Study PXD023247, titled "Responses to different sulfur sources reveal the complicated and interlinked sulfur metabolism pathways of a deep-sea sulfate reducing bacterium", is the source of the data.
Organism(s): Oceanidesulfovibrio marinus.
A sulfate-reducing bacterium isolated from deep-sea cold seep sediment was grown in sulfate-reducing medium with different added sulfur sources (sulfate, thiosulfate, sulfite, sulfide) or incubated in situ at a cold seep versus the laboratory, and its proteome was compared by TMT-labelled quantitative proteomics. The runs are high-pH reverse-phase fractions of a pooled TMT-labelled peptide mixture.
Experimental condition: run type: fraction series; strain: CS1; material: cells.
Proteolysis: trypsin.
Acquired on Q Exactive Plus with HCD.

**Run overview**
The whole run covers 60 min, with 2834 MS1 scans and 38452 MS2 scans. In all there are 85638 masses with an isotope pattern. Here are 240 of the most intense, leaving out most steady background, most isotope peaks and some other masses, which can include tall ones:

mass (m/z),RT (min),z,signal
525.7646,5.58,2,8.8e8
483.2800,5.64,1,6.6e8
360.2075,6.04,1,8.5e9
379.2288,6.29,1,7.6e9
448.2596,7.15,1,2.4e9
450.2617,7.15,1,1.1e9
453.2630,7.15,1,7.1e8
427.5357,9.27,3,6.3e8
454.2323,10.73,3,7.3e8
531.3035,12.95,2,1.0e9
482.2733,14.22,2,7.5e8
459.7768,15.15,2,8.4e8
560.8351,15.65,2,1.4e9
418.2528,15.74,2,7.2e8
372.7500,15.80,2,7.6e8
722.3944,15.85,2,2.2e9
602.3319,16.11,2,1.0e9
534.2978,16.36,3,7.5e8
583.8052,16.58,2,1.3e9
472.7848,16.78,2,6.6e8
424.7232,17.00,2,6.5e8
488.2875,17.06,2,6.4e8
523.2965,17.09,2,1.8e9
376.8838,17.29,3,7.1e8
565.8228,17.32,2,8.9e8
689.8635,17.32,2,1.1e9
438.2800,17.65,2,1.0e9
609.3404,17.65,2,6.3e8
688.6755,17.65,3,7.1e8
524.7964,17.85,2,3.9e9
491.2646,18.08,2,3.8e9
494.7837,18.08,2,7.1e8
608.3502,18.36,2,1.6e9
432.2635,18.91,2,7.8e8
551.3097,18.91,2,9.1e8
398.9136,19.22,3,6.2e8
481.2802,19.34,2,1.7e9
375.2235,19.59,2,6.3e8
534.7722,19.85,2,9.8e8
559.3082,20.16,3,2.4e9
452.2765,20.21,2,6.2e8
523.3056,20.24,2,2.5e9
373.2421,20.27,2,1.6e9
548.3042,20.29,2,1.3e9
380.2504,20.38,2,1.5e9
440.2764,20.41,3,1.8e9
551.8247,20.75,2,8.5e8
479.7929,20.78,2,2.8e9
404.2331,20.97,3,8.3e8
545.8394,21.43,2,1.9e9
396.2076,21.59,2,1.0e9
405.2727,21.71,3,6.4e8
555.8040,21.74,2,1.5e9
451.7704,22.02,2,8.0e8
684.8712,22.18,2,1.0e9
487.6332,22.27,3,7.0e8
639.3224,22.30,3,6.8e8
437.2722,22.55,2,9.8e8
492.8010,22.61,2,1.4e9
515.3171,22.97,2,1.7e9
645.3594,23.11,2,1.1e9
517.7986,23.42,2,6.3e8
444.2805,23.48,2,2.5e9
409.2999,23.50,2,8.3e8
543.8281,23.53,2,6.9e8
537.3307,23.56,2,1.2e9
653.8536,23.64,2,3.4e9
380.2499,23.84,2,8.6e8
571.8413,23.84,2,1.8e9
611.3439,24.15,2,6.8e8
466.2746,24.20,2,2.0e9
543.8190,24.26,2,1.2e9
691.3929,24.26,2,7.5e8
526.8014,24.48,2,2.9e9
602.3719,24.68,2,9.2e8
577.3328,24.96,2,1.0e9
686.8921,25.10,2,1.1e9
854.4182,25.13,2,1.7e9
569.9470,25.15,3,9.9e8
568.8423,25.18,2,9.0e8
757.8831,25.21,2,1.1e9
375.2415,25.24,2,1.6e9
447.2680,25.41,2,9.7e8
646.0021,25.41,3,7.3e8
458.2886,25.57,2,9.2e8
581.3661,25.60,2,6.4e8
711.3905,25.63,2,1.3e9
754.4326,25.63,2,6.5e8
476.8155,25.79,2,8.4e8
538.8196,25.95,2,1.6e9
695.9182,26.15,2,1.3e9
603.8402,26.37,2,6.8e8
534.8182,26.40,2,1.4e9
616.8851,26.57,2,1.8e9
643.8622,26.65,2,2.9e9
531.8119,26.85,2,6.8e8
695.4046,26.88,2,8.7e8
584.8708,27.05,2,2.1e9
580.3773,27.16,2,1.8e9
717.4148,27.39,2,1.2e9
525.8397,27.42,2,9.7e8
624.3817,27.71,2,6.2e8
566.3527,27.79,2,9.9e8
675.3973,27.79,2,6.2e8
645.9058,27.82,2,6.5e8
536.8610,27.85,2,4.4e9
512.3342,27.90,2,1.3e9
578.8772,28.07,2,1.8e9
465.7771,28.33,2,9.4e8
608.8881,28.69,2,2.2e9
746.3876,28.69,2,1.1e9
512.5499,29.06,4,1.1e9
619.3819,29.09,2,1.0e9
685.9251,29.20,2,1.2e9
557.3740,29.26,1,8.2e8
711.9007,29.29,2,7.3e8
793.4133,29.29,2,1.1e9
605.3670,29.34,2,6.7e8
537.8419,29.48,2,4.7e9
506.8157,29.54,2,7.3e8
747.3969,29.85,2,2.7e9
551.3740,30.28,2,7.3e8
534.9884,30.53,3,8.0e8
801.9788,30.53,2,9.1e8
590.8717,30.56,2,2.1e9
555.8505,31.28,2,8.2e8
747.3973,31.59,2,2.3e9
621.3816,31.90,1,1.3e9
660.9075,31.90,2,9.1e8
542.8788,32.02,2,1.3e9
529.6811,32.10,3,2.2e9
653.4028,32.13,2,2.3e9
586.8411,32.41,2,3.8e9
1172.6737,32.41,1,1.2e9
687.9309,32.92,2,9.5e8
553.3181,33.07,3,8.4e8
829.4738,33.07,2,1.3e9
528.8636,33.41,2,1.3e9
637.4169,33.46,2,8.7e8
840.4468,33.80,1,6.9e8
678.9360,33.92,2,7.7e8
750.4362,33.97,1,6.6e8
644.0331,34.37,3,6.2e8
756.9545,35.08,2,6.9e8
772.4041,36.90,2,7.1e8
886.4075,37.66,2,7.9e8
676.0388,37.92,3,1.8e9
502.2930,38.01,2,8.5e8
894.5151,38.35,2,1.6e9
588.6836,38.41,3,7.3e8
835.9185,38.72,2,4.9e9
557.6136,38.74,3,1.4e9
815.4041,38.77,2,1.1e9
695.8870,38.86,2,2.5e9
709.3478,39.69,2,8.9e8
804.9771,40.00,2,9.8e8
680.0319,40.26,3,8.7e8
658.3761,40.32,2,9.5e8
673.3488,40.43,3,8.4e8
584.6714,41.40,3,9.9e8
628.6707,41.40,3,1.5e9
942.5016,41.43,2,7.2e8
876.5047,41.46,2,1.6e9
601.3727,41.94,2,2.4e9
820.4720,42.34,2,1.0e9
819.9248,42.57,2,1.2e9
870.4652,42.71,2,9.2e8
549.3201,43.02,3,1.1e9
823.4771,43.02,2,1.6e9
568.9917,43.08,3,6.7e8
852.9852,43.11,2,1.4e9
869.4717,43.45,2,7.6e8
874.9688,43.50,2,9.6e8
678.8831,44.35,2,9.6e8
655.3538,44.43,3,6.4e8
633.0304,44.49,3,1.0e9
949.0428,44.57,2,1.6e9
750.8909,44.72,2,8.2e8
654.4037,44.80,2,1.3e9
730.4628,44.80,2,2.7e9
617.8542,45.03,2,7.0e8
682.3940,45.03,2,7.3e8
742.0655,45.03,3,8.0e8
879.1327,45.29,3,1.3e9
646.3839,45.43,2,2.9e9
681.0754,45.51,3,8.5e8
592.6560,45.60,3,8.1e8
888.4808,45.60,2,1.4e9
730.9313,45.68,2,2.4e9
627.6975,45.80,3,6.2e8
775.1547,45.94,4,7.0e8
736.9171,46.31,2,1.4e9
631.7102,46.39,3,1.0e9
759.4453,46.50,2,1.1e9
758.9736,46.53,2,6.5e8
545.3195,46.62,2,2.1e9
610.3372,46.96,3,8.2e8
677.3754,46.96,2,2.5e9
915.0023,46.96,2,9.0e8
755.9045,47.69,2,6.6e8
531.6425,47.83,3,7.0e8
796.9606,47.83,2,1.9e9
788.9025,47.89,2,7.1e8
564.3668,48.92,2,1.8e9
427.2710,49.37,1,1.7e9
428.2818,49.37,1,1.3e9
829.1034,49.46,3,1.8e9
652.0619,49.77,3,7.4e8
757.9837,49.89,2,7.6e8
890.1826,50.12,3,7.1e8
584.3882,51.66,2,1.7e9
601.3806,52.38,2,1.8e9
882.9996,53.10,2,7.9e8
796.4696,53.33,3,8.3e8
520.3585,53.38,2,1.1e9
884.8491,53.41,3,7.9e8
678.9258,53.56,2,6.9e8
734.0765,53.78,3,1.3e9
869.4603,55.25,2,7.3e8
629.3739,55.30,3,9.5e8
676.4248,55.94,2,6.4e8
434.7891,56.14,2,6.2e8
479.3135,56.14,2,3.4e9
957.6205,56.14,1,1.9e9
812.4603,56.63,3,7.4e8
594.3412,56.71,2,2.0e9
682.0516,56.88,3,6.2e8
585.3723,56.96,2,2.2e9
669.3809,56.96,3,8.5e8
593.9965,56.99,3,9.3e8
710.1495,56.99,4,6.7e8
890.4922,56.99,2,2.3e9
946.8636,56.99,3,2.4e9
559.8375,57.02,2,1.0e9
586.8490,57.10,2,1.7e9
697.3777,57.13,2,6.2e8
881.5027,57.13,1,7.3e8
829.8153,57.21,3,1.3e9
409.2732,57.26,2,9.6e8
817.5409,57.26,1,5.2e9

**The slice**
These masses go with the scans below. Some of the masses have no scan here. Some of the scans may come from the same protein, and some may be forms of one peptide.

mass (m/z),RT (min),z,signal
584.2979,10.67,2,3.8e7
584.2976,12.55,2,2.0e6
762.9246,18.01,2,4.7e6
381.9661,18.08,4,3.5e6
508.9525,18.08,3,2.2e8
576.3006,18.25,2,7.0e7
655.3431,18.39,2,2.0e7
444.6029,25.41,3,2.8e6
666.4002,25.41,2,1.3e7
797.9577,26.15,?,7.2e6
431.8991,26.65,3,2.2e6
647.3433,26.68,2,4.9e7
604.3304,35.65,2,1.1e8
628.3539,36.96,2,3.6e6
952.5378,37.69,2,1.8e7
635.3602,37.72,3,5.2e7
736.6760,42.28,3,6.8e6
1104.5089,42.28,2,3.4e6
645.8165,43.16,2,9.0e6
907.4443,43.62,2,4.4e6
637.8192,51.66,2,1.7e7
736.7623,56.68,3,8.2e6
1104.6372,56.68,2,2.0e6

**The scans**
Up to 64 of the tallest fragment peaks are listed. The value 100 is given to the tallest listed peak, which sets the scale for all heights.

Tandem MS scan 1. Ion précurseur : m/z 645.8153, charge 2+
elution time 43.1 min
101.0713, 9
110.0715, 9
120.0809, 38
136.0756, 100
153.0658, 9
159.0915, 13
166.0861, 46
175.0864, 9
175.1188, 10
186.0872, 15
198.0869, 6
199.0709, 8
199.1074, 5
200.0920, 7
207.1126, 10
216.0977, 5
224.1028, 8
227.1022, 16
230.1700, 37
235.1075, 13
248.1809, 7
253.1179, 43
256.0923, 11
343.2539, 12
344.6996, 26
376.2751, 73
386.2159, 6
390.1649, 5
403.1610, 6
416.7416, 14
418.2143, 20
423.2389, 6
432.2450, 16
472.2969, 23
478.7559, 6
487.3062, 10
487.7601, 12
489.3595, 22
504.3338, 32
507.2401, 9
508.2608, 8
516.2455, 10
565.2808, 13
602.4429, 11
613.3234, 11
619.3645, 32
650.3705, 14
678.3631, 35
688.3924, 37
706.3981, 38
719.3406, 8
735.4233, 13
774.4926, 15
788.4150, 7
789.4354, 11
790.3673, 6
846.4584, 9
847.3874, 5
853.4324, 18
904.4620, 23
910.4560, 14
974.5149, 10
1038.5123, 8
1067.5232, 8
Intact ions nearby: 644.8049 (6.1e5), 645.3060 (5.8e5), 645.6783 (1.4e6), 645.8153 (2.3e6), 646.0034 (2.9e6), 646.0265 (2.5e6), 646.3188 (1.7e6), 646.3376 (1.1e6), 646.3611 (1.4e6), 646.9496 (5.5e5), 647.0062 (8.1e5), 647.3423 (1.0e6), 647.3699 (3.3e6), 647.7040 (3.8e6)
Possible peptides:
- (+229.16)-LEFSM(+15.99)GQSF (confidence 0.99)
Peak assignments:
166.0861 → y1
253.1179 → y2
120.0809 → imm(F)
706.3981 → b4
230.1700 → cleaved tag
688.3924 → b4-H2O
619.3645 → b3
472.2969 → b2
853.4324 → b5
910.4560 → b6
235.1075 → y2-H2O
343.2539 → b1
789.4354 → b5-CH4SO
974.5149 → b7-CH4SO
846.4584 → b6-CH4SO
101.0713 → imm(Q)
1038.5123 → b7

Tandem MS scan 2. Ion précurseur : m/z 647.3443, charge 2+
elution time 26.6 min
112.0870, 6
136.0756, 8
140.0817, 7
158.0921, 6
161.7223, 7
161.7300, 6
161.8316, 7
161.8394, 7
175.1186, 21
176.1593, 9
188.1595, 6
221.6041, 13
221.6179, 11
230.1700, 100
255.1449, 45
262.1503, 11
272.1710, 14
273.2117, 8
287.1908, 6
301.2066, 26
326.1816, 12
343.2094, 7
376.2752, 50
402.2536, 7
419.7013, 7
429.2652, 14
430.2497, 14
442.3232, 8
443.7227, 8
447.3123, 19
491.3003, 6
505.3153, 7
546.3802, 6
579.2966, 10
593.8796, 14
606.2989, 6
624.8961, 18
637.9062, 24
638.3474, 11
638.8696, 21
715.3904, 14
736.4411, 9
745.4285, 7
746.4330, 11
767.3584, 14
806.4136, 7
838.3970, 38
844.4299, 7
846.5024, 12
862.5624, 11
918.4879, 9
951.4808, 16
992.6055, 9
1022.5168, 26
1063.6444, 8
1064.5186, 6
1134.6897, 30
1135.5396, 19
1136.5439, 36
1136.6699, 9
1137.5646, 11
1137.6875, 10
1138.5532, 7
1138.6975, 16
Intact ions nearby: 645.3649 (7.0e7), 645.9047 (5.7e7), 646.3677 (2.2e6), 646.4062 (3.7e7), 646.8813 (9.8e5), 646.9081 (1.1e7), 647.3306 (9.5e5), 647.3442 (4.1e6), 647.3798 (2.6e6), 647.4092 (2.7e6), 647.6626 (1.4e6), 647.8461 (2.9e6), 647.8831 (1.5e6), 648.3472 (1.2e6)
Possible peptides:
- (+229.16)-GYEGMAIAPR (confidence 0.99)
Peak assignments:
230.1700 → cleaved tag
255.1449 → y2-NH3
838.3970 → b6
1022.5168 → b8
175.1186 → y1
951.4808 → b7
272.1710 → y2
767.3584 → b5
715.3904 → y7
326.1816 → y3-NH3
579.2966 → b3
136.0756 → imm(Y)
343.2094 → y3
844.4299 → y8
158.0921 → y1-NH3
287.1908 → b1
112.0870 → imm(R-NH3)

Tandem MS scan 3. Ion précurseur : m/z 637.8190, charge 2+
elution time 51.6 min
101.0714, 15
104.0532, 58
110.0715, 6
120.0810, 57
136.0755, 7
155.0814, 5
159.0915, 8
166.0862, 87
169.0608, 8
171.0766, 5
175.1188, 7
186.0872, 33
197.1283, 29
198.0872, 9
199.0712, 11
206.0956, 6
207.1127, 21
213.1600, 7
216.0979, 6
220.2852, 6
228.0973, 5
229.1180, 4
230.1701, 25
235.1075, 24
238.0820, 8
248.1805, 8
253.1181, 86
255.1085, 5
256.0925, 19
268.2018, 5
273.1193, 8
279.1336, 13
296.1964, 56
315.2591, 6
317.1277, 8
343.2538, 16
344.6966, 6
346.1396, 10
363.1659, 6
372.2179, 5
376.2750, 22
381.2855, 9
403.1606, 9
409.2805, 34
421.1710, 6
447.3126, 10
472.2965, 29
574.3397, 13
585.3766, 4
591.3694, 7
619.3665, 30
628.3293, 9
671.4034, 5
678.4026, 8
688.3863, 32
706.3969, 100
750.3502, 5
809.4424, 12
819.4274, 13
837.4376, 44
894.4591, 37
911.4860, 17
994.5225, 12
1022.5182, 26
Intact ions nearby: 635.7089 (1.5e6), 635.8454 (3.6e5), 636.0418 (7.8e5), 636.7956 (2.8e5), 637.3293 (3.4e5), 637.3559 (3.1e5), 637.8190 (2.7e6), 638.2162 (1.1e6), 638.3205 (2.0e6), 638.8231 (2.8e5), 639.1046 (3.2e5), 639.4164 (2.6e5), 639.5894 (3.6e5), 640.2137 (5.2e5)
Against scan 1, the neutral mass is about 15.99 Da lighter. Recurring here: that scan's b1, b2, b3, b4, y1 and y2. Moved by the same mass: that scan's b5 to 837.4376, b6 to 894.4591, b7 to 1022.5182.
Possible peptides:
- (+229.16)-LEFSMGQSF (confidence 0.99)
Peak assignments:
706.3969 → b4
166.0862 → y1
253.1181 → y2
104.0532 → imm(M)
120.0810 → imm(F)
837.4376 → b5
894.4591 → b6
186.0872 → internal-GQ
688.3863 → b4-H2O
619.3665 → b3
472.2965 → b2
1022.5182 → b7
230.1701 → cleaved tag
235.1075 → y2-H2O
343.2538 → b1
101.0714 → imm(Q)
819.4274 → b5-H2O
809.4424 → a5
994.5225 → a7
198.0872 → internal-QS-H2O
678.4026 → a4
273.1193 → internal-GQS
317.1277 → internal-MGQ
591.3694 → a3
421.1710 → y4-NH3
363.1659 → y3-H2O
216.0979 → internal-QS
315.2591 → a1
255.1085 → internal-GQS-H2O

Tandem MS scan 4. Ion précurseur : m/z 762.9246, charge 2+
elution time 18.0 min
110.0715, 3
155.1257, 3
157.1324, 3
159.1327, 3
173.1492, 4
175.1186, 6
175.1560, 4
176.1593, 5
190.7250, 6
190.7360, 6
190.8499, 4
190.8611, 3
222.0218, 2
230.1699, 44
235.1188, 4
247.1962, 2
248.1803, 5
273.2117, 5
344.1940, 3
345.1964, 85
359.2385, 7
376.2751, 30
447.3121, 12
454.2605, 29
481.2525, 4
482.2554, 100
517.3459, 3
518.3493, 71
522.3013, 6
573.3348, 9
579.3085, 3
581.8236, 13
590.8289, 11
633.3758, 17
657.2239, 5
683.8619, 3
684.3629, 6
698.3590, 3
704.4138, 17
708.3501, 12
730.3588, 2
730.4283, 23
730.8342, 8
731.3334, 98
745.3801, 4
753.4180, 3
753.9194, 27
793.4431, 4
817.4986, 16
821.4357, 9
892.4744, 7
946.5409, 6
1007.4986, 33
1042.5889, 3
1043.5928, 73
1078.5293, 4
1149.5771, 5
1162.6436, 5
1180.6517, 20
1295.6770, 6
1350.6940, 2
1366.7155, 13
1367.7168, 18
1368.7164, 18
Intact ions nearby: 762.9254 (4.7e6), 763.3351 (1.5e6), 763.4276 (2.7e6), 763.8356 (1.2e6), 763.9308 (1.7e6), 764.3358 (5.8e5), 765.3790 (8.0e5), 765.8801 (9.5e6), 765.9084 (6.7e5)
Possible peptides:
- (+229.16)-DHPELADAAK(+229.16) (confidence 0.99)
Peak assignments:
482.2554 → b2
345.1964 → b1
1043.5928 → y8
518.3493 → y3
230.1699 → cleaved tag
1007.4986 → b7
376.2751 → y1
454.2605 → a2
753.9194 → prec-H2O(2+)
1180.6517 → y9
704.4138 → y5
633.3758 → y4
817.4986 → y6
581.8236 → y9-H2O(2+)
708.3501 → b4
447.3121 → y2
590.8289 → y9(2+)
821.4357 → b5
892.4744 → b6
946.5409 → y7
522.3013 → y8(2+)
1149.5771 → b9
1162.6436 → y9-H2O
235.1188 → internal-HP
1078.5293 → b8
793.4431 → a5
110.0715 → imm(H)
344.1940 → y5-NH3(2+)
579.3085 → b3

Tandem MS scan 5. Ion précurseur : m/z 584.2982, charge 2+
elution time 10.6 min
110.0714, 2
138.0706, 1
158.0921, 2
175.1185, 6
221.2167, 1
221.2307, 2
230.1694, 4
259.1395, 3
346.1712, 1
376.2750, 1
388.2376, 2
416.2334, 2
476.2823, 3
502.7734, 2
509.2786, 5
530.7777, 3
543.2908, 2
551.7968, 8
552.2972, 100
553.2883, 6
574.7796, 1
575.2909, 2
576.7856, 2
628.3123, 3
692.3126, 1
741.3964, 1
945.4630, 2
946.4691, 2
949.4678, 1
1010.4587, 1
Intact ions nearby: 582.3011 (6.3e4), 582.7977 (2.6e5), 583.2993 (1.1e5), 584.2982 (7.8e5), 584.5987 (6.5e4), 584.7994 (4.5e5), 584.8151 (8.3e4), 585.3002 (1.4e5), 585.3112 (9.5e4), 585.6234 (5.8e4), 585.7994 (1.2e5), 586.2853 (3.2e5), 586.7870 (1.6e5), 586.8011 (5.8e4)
Possible peptides:
- (+229.16)-GEM(+15.99)ELSTR (confidence 0.90)
Peak assignments:
552.2972 → prec-CH4SO(2+)
175.1185 → y1
230.1694 → cleaved tag
259.1395 → y2-NH3
476.2823 → y4
628.3123 → b4-CH4SO
388.2376 → a2
158.0921 → y1-NH3
575.2909 → prec-H2O(2+)
416.2334 → b2
692.3126 → b4
741.3964 → b5-CH4SO
346.1712 → y3-NH3

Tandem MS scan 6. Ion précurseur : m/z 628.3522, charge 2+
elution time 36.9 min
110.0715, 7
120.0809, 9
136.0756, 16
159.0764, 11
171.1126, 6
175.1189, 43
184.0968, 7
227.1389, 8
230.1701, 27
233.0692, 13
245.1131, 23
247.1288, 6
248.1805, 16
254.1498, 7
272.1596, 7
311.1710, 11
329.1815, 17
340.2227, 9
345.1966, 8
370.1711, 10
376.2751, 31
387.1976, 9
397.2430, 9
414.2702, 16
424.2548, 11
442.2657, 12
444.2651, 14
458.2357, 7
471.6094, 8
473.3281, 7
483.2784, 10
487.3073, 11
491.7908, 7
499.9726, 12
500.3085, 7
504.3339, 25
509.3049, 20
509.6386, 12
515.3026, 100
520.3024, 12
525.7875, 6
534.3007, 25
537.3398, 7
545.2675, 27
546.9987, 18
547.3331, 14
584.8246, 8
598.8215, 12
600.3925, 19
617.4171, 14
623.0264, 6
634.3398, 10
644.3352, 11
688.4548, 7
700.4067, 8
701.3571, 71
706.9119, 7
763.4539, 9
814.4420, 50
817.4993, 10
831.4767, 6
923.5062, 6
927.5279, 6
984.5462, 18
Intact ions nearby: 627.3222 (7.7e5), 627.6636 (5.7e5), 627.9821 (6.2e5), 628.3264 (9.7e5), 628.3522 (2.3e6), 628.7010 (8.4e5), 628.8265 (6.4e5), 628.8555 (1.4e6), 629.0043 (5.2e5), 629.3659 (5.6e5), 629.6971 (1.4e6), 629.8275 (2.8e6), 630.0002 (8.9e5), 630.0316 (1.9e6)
Possible peptides:
- TGLGLLGVSAPDR (confidence 0.99)
Peak assignments:
701.3571 → y7
814.4420 → y8
175.1189 → y1
545.2675 → y5
984.5462 → y10
329.1815 → b4
414.2702 → a5
442.2657 → b5
159.0764 → b2
311.1710 → b4-H2O
644.3352 → y6
424.2548 → b5-H2O
370.1711 → y3-NH3
387.1976 → y3
272.1596 → b3
458.2357 → y4
537.3398 → b6-H2O
254.1498 → b3-H2O
927.5279 → y9

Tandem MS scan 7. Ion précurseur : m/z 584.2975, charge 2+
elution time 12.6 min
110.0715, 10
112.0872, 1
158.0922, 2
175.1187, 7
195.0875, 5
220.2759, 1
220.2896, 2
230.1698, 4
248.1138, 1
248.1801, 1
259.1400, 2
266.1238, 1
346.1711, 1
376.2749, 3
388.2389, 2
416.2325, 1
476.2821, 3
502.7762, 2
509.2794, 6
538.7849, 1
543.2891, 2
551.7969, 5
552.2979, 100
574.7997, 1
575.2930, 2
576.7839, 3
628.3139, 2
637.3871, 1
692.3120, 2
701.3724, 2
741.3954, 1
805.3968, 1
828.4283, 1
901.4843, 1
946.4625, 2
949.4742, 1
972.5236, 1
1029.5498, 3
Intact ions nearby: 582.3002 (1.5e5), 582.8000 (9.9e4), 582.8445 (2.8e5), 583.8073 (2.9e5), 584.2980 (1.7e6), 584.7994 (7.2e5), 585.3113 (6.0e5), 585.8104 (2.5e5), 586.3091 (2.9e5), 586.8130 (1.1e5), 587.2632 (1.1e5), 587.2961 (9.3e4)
The same precursor as scan 5, but 2 min later. Shared peaks include scan 5's b2, b4, y1 and y4.
Possible peptides:
- (+229.16)-GEM(+15.99)ELSTR (confidence 0.90)
Peak assignments:
552.2979 → prec-CH4SO(2+)
175.1187 → y1
230.1698 → cleaved tag
476.2821 → y4
575.2930 → prec-H2O(2+)
628.3139 → b4-CH4SO
259.1400 → y2-NH3
158.0922 → y1-NH3
388.2389 → a2
692.3120 → b4
416.2325 → b2
741.3954 → b5-CH4SO
805.3968 → b5
828.4283 → b6-CH4SO
346.1711 → y3-NH3
112.0872 → imm(R-NH3)

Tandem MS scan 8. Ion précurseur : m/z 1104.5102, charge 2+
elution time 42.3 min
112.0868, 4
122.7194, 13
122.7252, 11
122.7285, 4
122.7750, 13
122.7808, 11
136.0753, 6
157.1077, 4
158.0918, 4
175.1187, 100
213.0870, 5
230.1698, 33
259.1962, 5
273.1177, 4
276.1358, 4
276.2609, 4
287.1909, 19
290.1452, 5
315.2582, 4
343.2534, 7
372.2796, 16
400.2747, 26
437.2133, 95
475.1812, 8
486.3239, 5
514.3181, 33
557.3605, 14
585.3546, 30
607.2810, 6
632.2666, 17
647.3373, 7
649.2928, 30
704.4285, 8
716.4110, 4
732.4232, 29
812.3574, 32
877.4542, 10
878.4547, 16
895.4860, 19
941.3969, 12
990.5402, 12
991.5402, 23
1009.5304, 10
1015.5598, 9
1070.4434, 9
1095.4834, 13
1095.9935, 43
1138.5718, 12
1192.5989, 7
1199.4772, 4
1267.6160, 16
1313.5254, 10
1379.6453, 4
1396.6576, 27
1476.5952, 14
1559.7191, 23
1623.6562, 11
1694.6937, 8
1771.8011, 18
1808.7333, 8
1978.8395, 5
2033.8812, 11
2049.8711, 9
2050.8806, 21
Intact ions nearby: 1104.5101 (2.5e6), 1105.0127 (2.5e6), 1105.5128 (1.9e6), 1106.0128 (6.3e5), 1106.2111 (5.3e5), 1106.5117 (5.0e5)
Possible peptides:
- (+229.16)-GLNAFYNEEEYPDFDR (confidence 0.99)
Peak assignments:
175.1187 → y1
437.2133 → y3
1095.9935 → prec-NH3(2+)
230.1698 → cleaved tag
514.3181 → b3
812.3574 → y6
649.2928 → y5
585.3546 → b4
732.4232 → b5
1396.6576 → b10
400.2747 → b2
1559.7191 → b11
287.1909 → b1
895.4860 → b6
1771.8011 → b13
632.2666 → y5-NH3
372.2796 → a2
878.4547 → b6-NH3
1267.6160 → b9
1476.5952 → y11
557.3605 → a4
941.3969 → y7
1138.5718 → b8
1623.6562 → y12
2033.8812 → b15
1313.5254 → y10
1009.5304 → b7
1070.4434 → y8
704.4285 → a5
1808.7333 → y14
475.1812 → internal-PDFD
1694.6937 → y13
136.0753 → imm(Y)
290.1452 → y2
259.1962 → a1
213.0870 → internal-PD
486.3239 → a3
112.0868 → imm(R-NH3)
157.1077 → y1-H2O
1199.4772 → y9
273.1177 → y2-NH3
158.0918 → y1-NH3

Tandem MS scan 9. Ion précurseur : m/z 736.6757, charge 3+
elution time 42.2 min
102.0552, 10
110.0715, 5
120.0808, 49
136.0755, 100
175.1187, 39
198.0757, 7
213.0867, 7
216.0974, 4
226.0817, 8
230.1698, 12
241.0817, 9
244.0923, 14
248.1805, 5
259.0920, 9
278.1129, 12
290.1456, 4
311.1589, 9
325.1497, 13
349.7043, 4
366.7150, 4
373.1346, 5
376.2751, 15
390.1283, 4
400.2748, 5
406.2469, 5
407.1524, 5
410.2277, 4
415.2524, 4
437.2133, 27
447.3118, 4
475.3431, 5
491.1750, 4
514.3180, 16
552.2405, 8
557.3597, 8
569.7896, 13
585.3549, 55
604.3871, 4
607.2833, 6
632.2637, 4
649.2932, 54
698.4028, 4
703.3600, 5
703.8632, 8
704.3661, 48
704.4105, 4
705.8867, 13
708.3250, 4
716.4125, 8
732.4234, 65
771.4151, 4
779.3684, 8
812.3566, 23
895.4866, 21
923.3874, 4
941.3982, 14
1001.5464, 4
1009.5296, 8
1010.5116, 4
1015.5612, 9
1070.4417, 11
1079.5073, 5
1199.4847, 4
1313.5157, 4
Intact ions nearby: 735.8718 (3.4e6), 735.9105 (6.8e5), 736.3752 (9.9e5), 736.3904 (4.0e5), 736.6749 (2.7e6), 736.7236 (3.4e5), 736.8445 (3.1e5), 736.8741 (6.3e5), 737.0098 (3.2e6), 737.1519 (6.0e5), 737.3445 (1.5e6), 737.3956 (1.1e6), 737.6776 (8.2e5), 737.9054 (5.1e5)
The same neutral mass as scan 8, at another charge and at about the same time. The peaks in common include scan 8's y2, y3, y5, y6, y7, y8, y9 and y10.
Possible peptides:
- (+229.16)-GLNAFYNEEEYPDFDR (confidence 0.99)
Peak assignments:
136.0755 → imm(Y)
732.4234 → b5
585.3549 → b4
649.2932 → y5
120.0808 → imm(F)
175.1187 → y1
437.2133 → y3
812.3566 → y6
895.4866 → b6
514.3180 → b3
941.3982 → y7
244.0923 → internal-NE
325.1497 → y5(2+)
230.1698 → cleaved tag
278.1129 → internal-YN
1070.4417 → y8
102.0552 → imm(E)
241.0817 → internal-EE-H2O
259.0920 → internal-EE
557.3597 → a4
1009.5296 → b7
552.2405 → y4
226.0817 → internal-NE-H2O
213.0867 → internal-PD
373.1346 → internal-NEE
400.2748 → b2
407.1524 → internal-YNE
216.0974 → internal-NE-CO
632.2637 → y5-NH3
923.3874 → y7-H2O
1199.4847 → y9
290.1456 → y2
1313.5157 → y10

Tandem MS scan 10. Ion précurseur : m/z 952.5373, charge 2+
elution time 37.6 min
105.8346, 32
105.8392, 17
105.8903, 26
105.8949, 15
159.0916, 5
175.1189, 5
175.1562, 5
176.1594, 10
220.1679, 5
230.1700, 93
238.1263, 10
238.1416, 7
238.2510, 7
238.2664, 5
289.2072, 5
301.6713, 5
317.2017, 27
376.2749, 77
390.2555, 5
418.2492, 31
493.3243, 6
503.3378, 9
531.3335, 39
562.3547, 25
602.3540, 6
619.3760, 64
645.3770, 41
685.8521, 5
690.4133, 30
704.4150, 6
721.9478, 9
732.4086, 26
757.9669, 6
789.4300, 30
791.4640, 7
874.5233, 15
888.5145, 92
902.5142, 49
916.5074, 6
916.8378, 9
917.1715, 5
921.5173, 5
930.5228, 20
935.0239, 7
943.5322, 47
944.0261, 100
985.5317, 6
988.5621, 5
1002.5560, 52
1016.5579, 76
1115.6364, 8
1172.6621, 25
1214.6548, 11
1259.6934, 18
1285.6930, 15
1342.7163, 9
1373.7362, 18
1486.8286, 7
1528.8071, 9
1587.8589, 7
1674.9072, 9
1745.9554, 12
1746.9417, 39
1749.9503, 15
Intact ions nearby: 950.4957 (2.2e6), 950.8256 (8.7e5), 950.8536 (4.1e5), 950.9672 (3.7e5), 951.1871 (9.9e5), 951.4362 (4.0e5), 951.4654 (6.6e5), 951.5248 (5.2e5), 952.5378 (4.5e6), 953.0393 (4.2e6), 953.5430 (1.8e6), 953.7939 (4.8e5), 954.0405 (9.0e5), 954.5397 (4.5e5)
Possible peptides:
- (+229.16)-STLNSGINPTAGWK(+229.16) (confidence 0.99)
Peak assignments:
944.0261 → prec-NH3(2+)
230.1700 → cleaved tag
888.5145 → y6
376.2749 → y1
1016.5579 → b8
619.3760 → y3
1002.5560 → y7
902.5142 → b7
943.5322 → prec-H2O(2+)
645.3770 → b4
531.3335 → b3
418.2492 → b2
690.4133 → y4
789.4300 → b6
317.2017 → b1
732.4086 → b5
1172.6621 → y9
562.3547 → y2
1373.7362 → y11
1259.6934 → y10
1285.6930 → b11
874.5233 → a7
1214.6548 → b10
1342.7163 → b12
503.3378 → a3
1528.8071 → b13
1115.6364 → y8
1587.8589 → y13
791.4640 → y5
1486.8286 → y12
985.5317 → y7-NH3
704.4150 → a5
602.3540 → y3-NH3
390.2555 → a2
289.2072 → a1
988.5621 → a8
159.0916 → imm(W)

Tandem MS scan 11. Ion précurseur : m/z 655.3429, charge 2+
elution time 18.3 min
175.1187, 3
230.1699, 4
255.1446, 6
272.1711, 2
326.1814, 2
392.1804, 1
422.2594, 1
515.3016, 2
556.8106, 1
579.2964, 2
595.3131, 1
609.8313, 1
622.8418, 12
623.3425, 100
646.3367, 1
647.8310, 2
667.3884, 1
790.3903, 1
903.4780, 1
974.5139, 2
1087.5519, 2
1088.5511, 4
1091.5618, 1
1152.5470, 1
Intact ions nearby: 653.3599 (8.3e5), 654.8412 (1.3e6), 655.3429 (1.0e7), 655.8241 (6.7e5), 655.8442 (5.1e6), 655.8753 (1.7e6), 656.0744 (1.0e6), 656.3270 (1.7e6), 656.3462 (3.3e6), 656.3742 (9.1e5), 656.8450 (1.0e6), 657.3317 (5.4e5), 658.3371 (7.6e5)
Compared with scan 2, the neutral mass is about 16.00 Da heavier. Recurring here: scan 2's b3, y1 and y2.
Possible peptides:
- (+229.16)-GYEGM(+15.99)AIAPR (confidence 0.90)
Peak assignments:
623.3425 → prec-CH4SO(2+)
255.1446 → y2-NH3
230.1699 → cleaved tag
175.1187 → y1
272.1711 → y2
974.5139 → b8-CH4SO
579.2964 → b3
326.1814 → y3-NH3
422.2594 → a2
790.3903 → b6-CH4SO
903.4780 → b7-CH4SO
667.3884 → y7-CH4SO
646.3367 → prec-H2O(2+)

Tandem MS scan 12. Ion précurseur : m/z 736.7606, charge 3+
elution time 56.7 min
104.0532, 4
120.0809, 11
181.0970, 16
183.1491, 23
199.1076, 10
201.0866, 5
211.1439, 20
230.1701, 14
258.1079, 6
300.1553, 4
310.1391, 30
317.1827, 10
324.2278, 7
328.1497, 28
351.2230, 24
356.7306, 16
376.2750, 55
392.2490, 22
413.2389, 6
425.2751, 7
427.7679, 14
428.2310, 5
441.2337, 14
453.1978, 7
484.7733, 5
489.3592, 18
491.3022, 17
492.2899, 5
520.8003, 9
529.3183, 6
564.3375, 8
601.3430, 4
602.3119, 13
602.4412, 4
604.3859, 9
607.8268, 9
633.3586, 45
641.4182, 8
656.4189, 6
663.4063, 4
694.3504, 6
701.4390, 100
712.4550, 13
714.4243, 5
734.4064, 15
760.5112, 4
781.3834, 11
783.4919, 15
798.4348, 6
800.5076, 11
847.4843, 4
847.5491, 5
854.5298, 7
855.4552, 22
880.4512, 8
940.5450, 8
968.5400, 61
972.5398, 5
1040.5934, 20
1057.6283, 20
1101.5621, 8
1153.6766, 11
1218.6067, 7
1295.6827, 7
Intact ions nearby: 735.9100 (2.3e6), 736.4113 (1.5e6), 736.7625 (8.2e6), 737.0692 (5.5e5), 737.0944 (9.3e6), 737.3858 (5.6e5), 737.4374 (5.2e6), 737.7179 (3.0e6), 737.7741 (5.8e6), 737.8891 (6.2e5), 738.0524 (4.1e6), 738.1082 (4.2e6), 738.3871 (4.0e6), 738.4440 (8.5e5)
Possible peptides:
- (+229.16)-ELELTDGNLFSGTLLK(+229.16) (confidence 0.90)
Peak assignments:
376.2750 → y1
489.3592 → y2
230.1701 → cleaved tag
120.0809 → imm(F)
1101.5621 → b8
847.5491 → y6
714.4243 → b4
602.4412 → y3
760.5112 → y5
601.3430 → b3
Probable co-eluting peptide: (+229.16)-LLAEMGAGMDIVSGGELYR/3 at m/z 737.72, with b4 656.4189, y6 694.3504, y7 781.3834, y8 880.4512, b8 972.5398, b10 1218.6067

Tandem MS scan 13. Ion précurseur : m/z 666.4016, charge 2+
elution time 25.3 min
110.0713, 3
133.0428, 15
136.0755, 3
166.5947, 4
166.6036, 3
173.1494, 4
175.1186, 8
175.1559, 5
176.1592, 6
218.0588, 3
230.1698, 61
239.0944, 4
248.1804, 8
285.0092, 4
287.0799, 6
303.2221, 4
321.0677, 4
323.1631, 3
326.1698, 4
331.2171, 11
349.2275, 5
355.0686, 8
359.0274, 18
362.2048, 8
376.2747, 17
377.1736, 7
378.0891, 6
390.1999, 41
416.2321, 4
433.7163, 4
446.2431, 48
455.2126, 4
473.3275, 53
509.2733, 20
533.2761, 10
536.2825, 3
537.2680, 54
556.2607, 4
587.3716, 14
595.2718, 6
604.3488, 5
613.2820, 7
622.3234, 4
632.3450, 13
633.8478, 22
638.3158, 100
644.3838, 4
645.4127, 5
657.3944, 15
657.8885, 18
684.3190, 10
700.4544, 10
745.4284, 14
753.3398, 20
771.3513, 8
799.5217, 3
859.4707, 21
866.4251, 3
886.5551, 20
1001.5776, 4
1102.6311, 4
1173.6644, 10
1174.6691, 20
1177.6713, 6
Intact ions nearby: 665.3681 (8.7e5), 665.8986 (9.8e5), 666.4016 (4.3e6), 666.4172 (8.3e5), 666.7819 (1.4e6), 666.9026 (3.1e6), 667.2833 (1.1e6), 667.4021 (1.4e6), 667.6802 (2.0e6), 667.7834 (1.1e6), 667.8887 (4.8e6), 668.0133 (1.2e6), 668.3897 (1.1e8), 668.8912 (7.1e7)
Possible peptides:
- (+229.16)-TN(+0.98)SVLNPK(+229.16) (confidence 0.99)
Peak assignments:
230.1698 → cleaved tag
473.3275 → y2
446.2431 → b2
859.4707 → b6
886.5551 → y6
657.8885 → prec-NH3(2+)
376.2747 → y1
657.3944 → prec-H2O(2+)
745.4284 → b5
587.3716 → y3
632.3450 → b4
331.2171 → b1
700.4544 → y4
533.2761 → b3
604.3488 → a4
1001.5776 → y7
303.2221 → a1
799.5217 → y5

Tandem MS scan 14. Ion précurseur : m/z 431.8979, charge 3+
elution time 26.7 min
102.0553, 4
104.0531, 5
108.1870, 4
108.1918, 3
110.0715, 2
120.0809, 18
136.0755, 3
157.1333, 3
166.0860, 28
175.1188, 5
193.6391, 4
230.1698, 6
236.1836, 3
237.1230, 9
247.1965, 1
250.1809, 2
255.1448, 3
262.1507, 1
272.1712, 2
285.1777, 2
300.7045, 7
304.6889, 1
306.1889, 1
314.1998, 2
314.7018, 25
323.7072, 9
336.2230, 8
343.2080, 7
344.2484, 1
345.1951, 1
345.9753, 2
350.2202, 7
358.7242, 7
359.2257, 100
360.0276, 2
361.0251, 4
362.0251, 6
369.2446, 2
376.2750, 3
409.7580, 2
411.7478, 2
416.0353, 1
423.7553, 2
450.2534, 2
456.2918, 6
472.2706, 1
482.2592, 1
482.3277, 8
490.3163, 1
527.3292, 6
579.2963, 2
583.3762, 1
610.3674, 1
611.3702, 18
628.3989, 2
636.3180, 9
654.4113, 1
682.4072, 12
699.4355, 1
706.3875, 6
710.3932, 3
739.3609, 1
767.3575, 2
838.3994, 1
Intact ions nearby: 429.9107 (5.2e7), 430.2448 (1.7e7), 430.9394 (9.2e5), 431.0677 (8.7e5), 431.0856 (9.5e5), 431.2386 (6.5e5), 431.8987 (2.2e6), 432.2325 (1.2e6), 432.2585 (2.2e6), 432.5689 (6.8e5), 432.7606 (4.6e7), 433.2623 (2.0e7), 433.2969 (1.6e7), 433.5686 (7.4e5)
Same neutral mass as scan 2, in a different charge state and at about the same time. Shared peaks include that scan's b3, b5, b6, y1, y2 and y3.
Possible peptides:
- (+229.16)-GYEGMAIAPR (confidence 0.90)
Peak assignments:
636.3180 → b4
343.2080 → y3
230.1698 → cleaved tag
456.2918 → y4
527.3292 → y5
175.1188 → y1
104.0531 → imm(M)
102.0553 → imm(E)
136.0755 → imm(Y)
255.1448 → y2-NH3
767.3575 → b5
272.1712 → y2
450.2534 → b2
579.2963 → b3
739.3609 → a5
838.3994 → b6

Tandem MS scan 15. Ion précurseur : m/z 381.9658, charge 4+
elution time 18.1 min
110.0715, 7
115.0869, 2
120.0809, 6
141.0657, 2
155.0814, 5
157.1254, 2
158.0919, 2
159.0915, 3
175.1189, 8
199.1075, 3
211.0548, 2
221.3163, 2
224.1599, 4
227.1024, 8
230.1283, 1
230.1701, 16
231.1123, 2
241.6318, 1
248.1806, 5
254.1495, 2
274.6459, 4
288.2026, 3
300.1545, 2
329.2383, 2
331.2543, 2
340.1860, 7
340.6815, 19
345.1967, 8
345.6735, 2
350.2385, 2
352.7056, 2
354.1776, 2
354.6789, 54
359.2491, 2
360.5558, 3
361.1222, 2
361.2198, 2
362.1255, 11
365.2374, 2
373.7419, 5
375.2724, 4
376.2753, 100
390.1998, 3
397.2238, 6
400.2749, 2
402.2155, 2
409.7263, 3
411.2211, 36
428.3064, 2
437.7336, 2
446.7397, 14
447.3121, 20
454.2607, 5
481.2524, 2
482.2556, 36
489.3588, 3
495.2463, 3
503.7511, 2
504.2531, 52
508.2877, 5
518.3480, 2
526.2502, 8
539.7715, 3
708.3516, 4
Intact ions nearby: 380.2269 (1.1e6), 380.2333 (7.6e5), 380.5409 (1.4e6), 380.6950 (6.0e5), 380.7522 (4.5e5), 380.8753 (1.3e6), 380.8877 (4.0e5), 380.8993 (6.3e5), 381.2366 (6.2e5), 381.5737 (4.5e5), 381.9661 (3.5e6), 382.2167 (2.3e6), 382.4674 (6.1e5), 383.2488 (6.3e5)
The same neutral mass as scan 4, at another charge and at about the same time. The peaks in common include that scan's b1, b2, b4, y1, y2 and y3.
Possible peptides:
- (+229.16)-DHPELADAAK(+229.16) (confidence 0.99)
Peak assignments:
376.2753 → y1
354.6789 → b4(2+)
504.2531 → b7(2+)
411.2211 → b5(2+)
482.2556 → b2
447.3121 → y2
230.1701 → cleaved tag
446.7397 → b6(2+)
526.2502 → internal-PELAD
227.1024 → internal-PE
345.1967 → b1
340.1860 → internal-PEL
110.0715 → imm(H)
454.2607 → a2
708.3516 → b4
224.1599 → y2(2+)
539.7715 → b8(2+)
199.1075 → internal-PE-CO
495.2463 → b7-H2O(2+)
359.2491 → y1-NH3
402.2155 → b5-H2O(2+)
300.1545 → internal-LAD
437.7336 → b6-H2O(2+)
345.6735 → b4-H2O(2+)
518.3480 → y3
241.6318 → b2(2+)

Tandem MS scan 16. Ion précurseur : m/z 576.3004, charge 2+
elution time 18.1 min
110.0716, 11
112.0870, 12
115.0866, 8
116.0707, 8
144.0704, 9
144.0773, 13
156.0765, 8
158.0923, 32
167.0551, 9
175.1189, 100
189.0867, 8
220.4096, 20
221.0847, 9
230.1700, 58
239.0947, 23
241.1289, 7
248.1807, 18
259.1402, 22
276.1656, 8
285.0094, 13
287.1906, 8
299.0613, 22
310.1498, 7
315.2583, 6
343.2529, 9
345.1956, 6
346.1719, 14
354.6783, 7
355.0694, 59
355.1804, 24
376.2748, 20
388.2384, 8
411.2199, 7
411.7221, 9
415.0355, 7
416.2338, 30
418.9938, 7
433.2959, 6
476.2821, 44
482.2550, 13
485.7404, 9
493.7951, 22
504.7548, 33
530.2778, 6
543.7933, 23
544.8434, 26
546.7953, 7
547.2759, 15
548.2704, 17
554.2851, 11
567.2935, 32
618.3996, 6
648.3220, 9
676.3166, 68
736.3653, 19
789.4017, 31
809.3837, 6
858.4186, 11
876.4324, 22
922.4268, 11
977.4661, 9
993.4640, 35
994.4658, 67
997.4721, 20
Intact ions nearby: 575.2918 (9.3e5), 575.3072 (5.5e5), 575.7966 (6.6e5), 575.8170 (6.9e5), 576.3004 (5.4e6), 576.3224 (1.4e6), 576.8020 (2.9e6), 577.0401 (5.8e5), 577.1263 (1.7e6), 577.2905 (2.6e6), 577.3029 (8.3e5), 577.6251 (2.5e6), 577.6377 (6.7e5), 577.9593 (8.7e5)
Relative to scan 7, the neutral mass is about 15.99 Da lighter. Recurring here: that scan's b2, y1 and y4. Moved by the same mass: that scan's b4 to 676.3166, b5 to 789.4017.
Possible peptides:
- (+229.16)-GEMELSTR (confidence 0.99)
Peak assignments:
175.1189 → y1
676.3166 → b4
230.1700 → cleaved tag
476.2821 → y4
567.2935 → prec-H2O(2+)
158.0923 → y1-NH3
789.4017 → b5
416.2338 → b2
876.4324 → b6
259.1402 → y2-NH3
736.3653 → y6
547.2759 → b3
346.1719 → y3-NH3
112.0870 → imm(R-NH3)
858.4186 → b6-H2O
648.3220 → a4
287.1906 → b1
388.2384 → a2
276.1656 → y2

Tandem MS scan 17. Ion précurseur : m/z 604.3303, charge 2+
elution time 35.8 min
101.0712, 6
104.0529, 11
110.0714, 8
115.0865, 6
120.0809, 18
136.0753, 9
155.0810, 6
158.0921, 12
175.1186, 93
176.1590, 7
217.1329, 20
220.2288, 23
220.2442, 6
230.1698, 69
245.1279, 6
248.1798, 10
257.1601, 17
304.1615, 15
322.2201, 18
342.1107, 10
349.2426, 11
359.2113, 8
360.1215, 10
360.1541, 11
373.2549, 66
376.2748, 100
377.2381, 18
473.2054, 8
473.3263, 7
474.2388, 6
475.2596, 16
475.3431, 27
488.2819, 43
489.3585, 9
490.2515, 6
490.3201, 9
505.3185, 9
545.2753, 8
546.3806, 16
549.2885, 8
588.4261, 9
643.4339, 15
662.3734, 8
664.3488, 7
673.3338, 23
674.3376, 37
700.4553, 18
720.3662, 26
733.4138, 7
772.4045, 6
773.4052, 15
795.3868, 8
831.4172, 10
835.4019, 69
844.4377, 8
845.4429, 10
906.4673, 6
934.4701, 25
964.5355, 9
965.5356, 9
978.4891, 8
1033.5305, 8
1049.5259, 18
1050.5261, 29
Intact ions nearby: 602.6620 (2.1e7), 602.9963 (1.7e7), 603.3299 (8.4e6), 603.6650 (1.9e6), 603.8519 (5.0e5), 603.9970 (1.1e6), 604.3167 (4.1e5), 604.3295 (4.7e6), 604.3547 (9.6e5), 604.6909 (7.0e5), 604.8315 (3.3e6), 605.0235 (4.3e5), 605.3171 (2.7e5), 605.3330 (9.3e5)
Possible peptides:
- (+229.16)-FLDDDVVR (confidence 0.99)
Peak assignments:
175.1186 → y1
835.4019 → b5
230.1698 → cleaved tag
373.2549 → y3
488.2819 → y4
934.4701 → b6
120.0809 → imm(F)
377.2381 → b1
257.1601 → y2-NH3
158.0921 → y1-NH3
349.2426 → a1
831.4172 → y7
490.3201 → b2
1033.5305 → b7

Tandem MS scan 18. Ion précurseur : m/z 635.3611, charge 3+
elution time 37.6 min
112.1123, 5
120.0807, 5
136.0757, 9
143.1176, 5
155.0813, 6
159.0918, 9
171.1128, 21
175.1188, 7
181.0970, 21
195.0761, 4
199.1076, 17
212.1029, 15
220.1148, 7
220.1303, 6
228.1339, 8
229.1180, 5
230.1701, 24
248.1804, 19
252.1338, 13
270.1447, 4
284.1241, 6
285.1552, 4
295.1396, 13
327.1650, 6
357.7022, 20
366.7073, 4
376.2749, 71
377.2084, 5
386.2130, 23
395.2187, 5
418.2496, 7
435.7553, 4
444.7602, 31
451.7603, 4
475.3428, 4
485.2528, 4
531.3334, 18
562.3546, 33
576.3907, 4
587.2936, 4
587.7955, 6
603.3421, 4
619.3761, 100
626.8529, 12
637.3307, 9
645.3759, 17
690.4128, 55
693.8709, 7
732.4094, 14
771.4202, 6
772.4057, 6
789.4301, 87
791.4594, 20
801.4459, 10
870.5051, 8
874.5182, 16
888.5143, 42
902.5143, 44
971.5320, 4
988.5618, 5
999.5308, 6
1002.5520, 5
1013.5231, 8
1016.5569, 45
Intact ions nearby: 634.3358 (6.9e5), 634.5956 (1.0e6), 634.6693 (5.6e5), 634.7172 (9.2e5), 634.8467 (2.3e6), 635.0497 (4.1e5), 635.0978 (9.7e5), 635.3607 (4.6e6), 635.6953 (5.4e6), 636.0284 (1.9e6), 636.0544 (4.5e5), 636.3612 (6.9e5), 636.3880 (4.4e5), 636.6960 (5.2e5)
The same neutral mass as scan 10, in a different charge state and at about the same time. Recurring here: that scan's b8, y1, y2, y3, y4, y5, y6 and y7.
Possible peptides:
- (+229.16)-STLNSGINPTAGWK(+229.16) (confidence 0.99)
Peak assignments:
619.3761 → y3
789.4301 → b6
376.2749 → y1
690.4128 → y4
1016.5569 → b8
902.5143 → b7
888.5143 → y6
562.3546 → y2
444.7602 → y6(2+)
230.1701 → cleaved tag
181.0970 → internal-PT-H2O
171.1128 → internal-GI
791.4594 → y5
531.3334 → b3
645.3759 → b4
199.1076 → internal-PT
874.5182 → a7
212.1029 → internal-NP
732.4094 → b5
252.1338 → internal-PTA-H2O
159.0918 → imm(W)
870.5051 → y6-H2O
228.1339 → internal-LN
418.2496 → b2
772.4057 → b6-NH3
327.1650 → internal-PTAG
999.5308 → b8-NH3
771.4202 → b6-H2O
988.5618 → a8
1002.5520 → y7
143.1176 → internal-GI-CO
285.1552 → internal-GIN
435.7553 → y6-H2O(2+)
270.1447 → internal-PTA

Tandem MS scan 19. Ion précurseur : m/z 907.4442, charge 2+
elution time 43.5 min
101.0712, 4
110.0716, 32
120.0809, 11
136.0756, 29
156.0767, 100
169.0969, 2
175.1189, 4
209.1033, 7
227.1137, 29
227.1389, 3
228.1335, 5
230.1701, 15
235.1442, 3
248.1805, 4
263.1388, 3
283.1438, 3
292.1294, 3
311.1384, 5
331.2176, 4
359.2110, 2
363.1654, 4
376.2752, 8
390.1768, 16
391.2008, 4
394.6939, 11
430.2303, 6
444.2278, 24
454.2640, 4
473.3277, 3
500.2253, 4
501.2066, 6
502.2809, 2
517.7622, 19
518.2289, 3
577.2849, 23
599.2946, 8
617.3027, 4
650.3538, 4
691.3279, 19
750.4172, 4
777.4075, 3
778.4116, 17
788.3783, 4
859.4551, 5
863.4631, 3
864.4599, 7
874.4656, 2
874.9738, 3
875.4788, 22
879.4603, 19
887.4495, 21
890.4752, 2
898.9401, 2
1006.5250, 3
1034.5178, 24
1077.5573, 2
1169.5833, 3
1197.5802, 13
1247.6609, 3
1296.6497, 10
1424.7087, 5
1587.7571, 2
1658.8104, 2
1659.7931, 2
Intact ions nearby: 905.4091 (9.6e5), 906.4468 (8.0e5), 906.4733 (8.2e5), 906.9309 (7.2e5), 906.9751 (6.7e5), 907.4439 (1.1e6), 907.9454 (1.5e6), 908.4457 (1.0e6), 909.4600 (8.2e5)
Possible peptides:
- (+229.16)-TMDNPVFYVQYAH (confidence 0.99)
Peak assignments:
156.0767 → y1
110.0716 → imm(H)
227.1137 → y2
136.0756 → imm(Y)
1034.5178 → b7
577.2849 → b3
887.4495 → b6
691.3279 → b4
390.1768 → y3
230.1701 → cleaved tag
1197.5802 → b8
120.0809 → imm(F)
1296.6497 → b9
209.1033 → y2-H2O
501.2066 → y4-NH3
228.1335 → internal-VQ
311.1384 → internal-FY
859.4551 → a6
1424.7087 → b10
500.2253 → y4-H2O
363.1654 → internal-QYA
788.3783 → b5
331.2176 → b1
617.3027 → y5
101.0712 → imm(Q)
283.1438 → internal-FY-CO
263.1388 → internal-YV
292.1294 → internal-QY
1169.5833 → a8
1006.5250 → a7
235.1442 → internal-YV-CO
1658.8104 → b12
1587.7571 → b11

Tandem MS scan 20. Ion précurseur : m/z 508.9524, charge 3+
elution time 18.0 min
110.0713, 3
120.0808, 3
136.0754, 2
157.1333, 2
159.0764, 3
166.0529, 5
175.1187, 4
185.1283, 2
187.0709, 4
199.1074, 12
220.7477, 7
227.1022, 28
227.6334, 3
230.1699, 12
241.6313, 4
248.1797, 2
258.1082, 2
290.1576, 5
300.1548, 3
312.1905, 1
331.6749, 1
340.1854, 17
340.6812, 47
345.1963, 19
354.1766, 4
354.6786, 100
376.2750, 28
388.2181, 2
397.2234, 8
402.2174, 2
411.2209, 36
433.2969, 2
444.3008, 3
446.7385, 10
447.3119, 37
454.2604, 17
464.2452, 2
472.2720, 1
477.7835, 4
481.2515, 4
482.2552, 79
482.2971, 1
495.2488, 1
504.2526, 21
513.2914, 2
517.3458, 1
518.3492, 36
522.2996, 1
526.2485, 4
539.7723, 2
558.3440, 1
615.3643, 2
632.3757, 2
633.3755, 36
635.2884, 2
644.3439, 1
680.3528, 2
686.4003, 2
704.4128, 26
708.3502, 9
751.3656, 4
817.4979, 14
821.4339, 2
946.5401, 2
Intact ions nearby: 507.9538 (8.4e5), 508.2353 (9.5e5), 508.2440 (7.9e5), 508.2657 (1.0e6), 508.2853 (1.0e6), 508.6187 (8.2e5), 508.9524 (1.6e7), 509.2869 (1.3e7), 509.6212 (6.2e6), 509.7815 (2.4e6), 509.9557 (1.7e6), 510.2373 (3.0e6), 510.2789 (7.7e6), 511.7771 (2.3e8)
Same neutral mass as scan 4, at another charge and at about the same time. Shared peaks include that scan's y1, y2, y3, y4, y5, y6, y7 and y8(2+).
Possible peptides:
- (+229.16)-DHPELADAAK(+229.16) (confidence 0.99)
Peak assignments:
354.6786 → b4(2+)
482.2552 → b2
447.3119 → y2
633.3755 → y4
411.2209 → b5(2+)
518.3492 → y3
376.2750 → y1
227.1022 → internal-PE
704.4128 → y5
504.2526 → b7(2+)
345.1963 → b1
454.2604 → a2
340.1854 → internal-PEL
817.4979 → y6
230.1699 → cleaved tag
199.1074 → internal-PE-CO
446.7385 → b6(2+)
708.3502 → b4
290.1576 → b3(2+)
526.2485 → internal-PELAD
187.0709 → internal-AD
241.6313 → b2(2+)
159.0764 → internal-AD-CO
110.0713 → imm(H)
300.1548 → internal-LAD
539.7723 → b8(2+)
821.4339 → b5
464.2452 → b2-H2O
258.1082 → internal-ADA
946.5401 → y7
513.2914 → y8-H2O(2+)
680.3528 → a4
185.1283 → internal-LA
402.2174 → b5-H2O(2+)
686.4003 → y5-H2O
615.3643 → y4-H2O
157.1333 → internal-LA-CO
522.2996 → y8(2+)
495.2488 → b7-H2O(2+)

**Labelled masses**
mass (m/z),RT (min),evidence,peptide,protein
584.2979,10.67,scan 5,(+229.16)-GEM(+15.99)ELSTR,bamA
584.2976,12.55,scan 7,(+229.16)-GEM(+15.99)ELSTR,bamA
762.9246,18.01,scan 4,(+229.16)-DHPELADAAK(+229.16),argS
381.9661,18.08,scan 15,(+229.16)-DHPELADAAK(+229.16),argS
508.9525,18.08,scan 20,(+229.16)-DHPELADAAK(+229.16),argS
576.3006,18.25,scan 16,(+229.16)-GEMELSTR,bamA
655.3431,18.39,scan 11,(+229.16)-GYEGM(+15.99)AIAPR,bamA
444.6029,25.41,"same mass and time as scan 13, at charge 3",(+229.16)-TN(+0.98)SVLNPK(+229.16),bamA
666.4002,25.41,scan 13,(+229.16)-TN(+0.98)SVLNPK(+229.16),bamA
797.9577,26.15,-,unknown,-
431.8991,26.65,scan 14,(+229.16)-GYEGMAIAPR,bamA
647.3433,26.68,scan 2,(+229.16)-GYEGMAIAPR,bamA
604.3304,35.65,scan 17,(+229.16)-FLDDDVVR,bamA
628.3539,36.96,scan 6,TGLGLLGVSAPDR,argS
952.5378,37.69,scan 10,(+229.16)-STLNSGINPTAGWK(+229.16),bamA
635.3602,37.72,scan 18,(+229.16)-STLNSGINPTAGWK(+229.16),bamA
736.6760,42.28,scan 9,(+229.16)-GLNAFYNEEEYPDFDR,bamA
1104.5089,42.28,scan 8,(+229.16)-GLNAFYNEEEYPDFDR,bamA
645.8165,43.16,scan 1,(+229.16)-LEFSM(+15.99)GQSF,bamA
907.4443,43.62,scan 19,(+229.16)-TMDNPVFYVQYAH,argS
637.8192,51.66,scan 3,(+229.16)-LEFSMGQSF,bamA
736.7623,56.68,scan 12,(+229.16)-ELELTDGNLFSGTLLK(+229.16),bamA
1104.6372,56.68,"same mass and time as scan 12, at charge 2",(+229.16)-ELELTDGNLFSGTLLK(+229.16),bamA

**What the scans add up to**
- Scans 1, 2, 3, 5, 7, 8, 9, 10, 11, 12, 13, 14, 16, 17 and 18: 8 peptides of Outer membrane protein assembly factor BamA (bamA, A0A6P1ZCM2). These scans cover residues 175-182, 261-268, 335-342, 512-527, 629-644, 701-714, 787-796 and 884-892 of its 892 residues.
- Scans 4, 6, 15, 19 and 20: 3 peptides of Arginine--tRNA ligase (argS, A0ABX6NAA8). These scans cover residues 209-218, 427-439 and 546-558 of its 559 residues.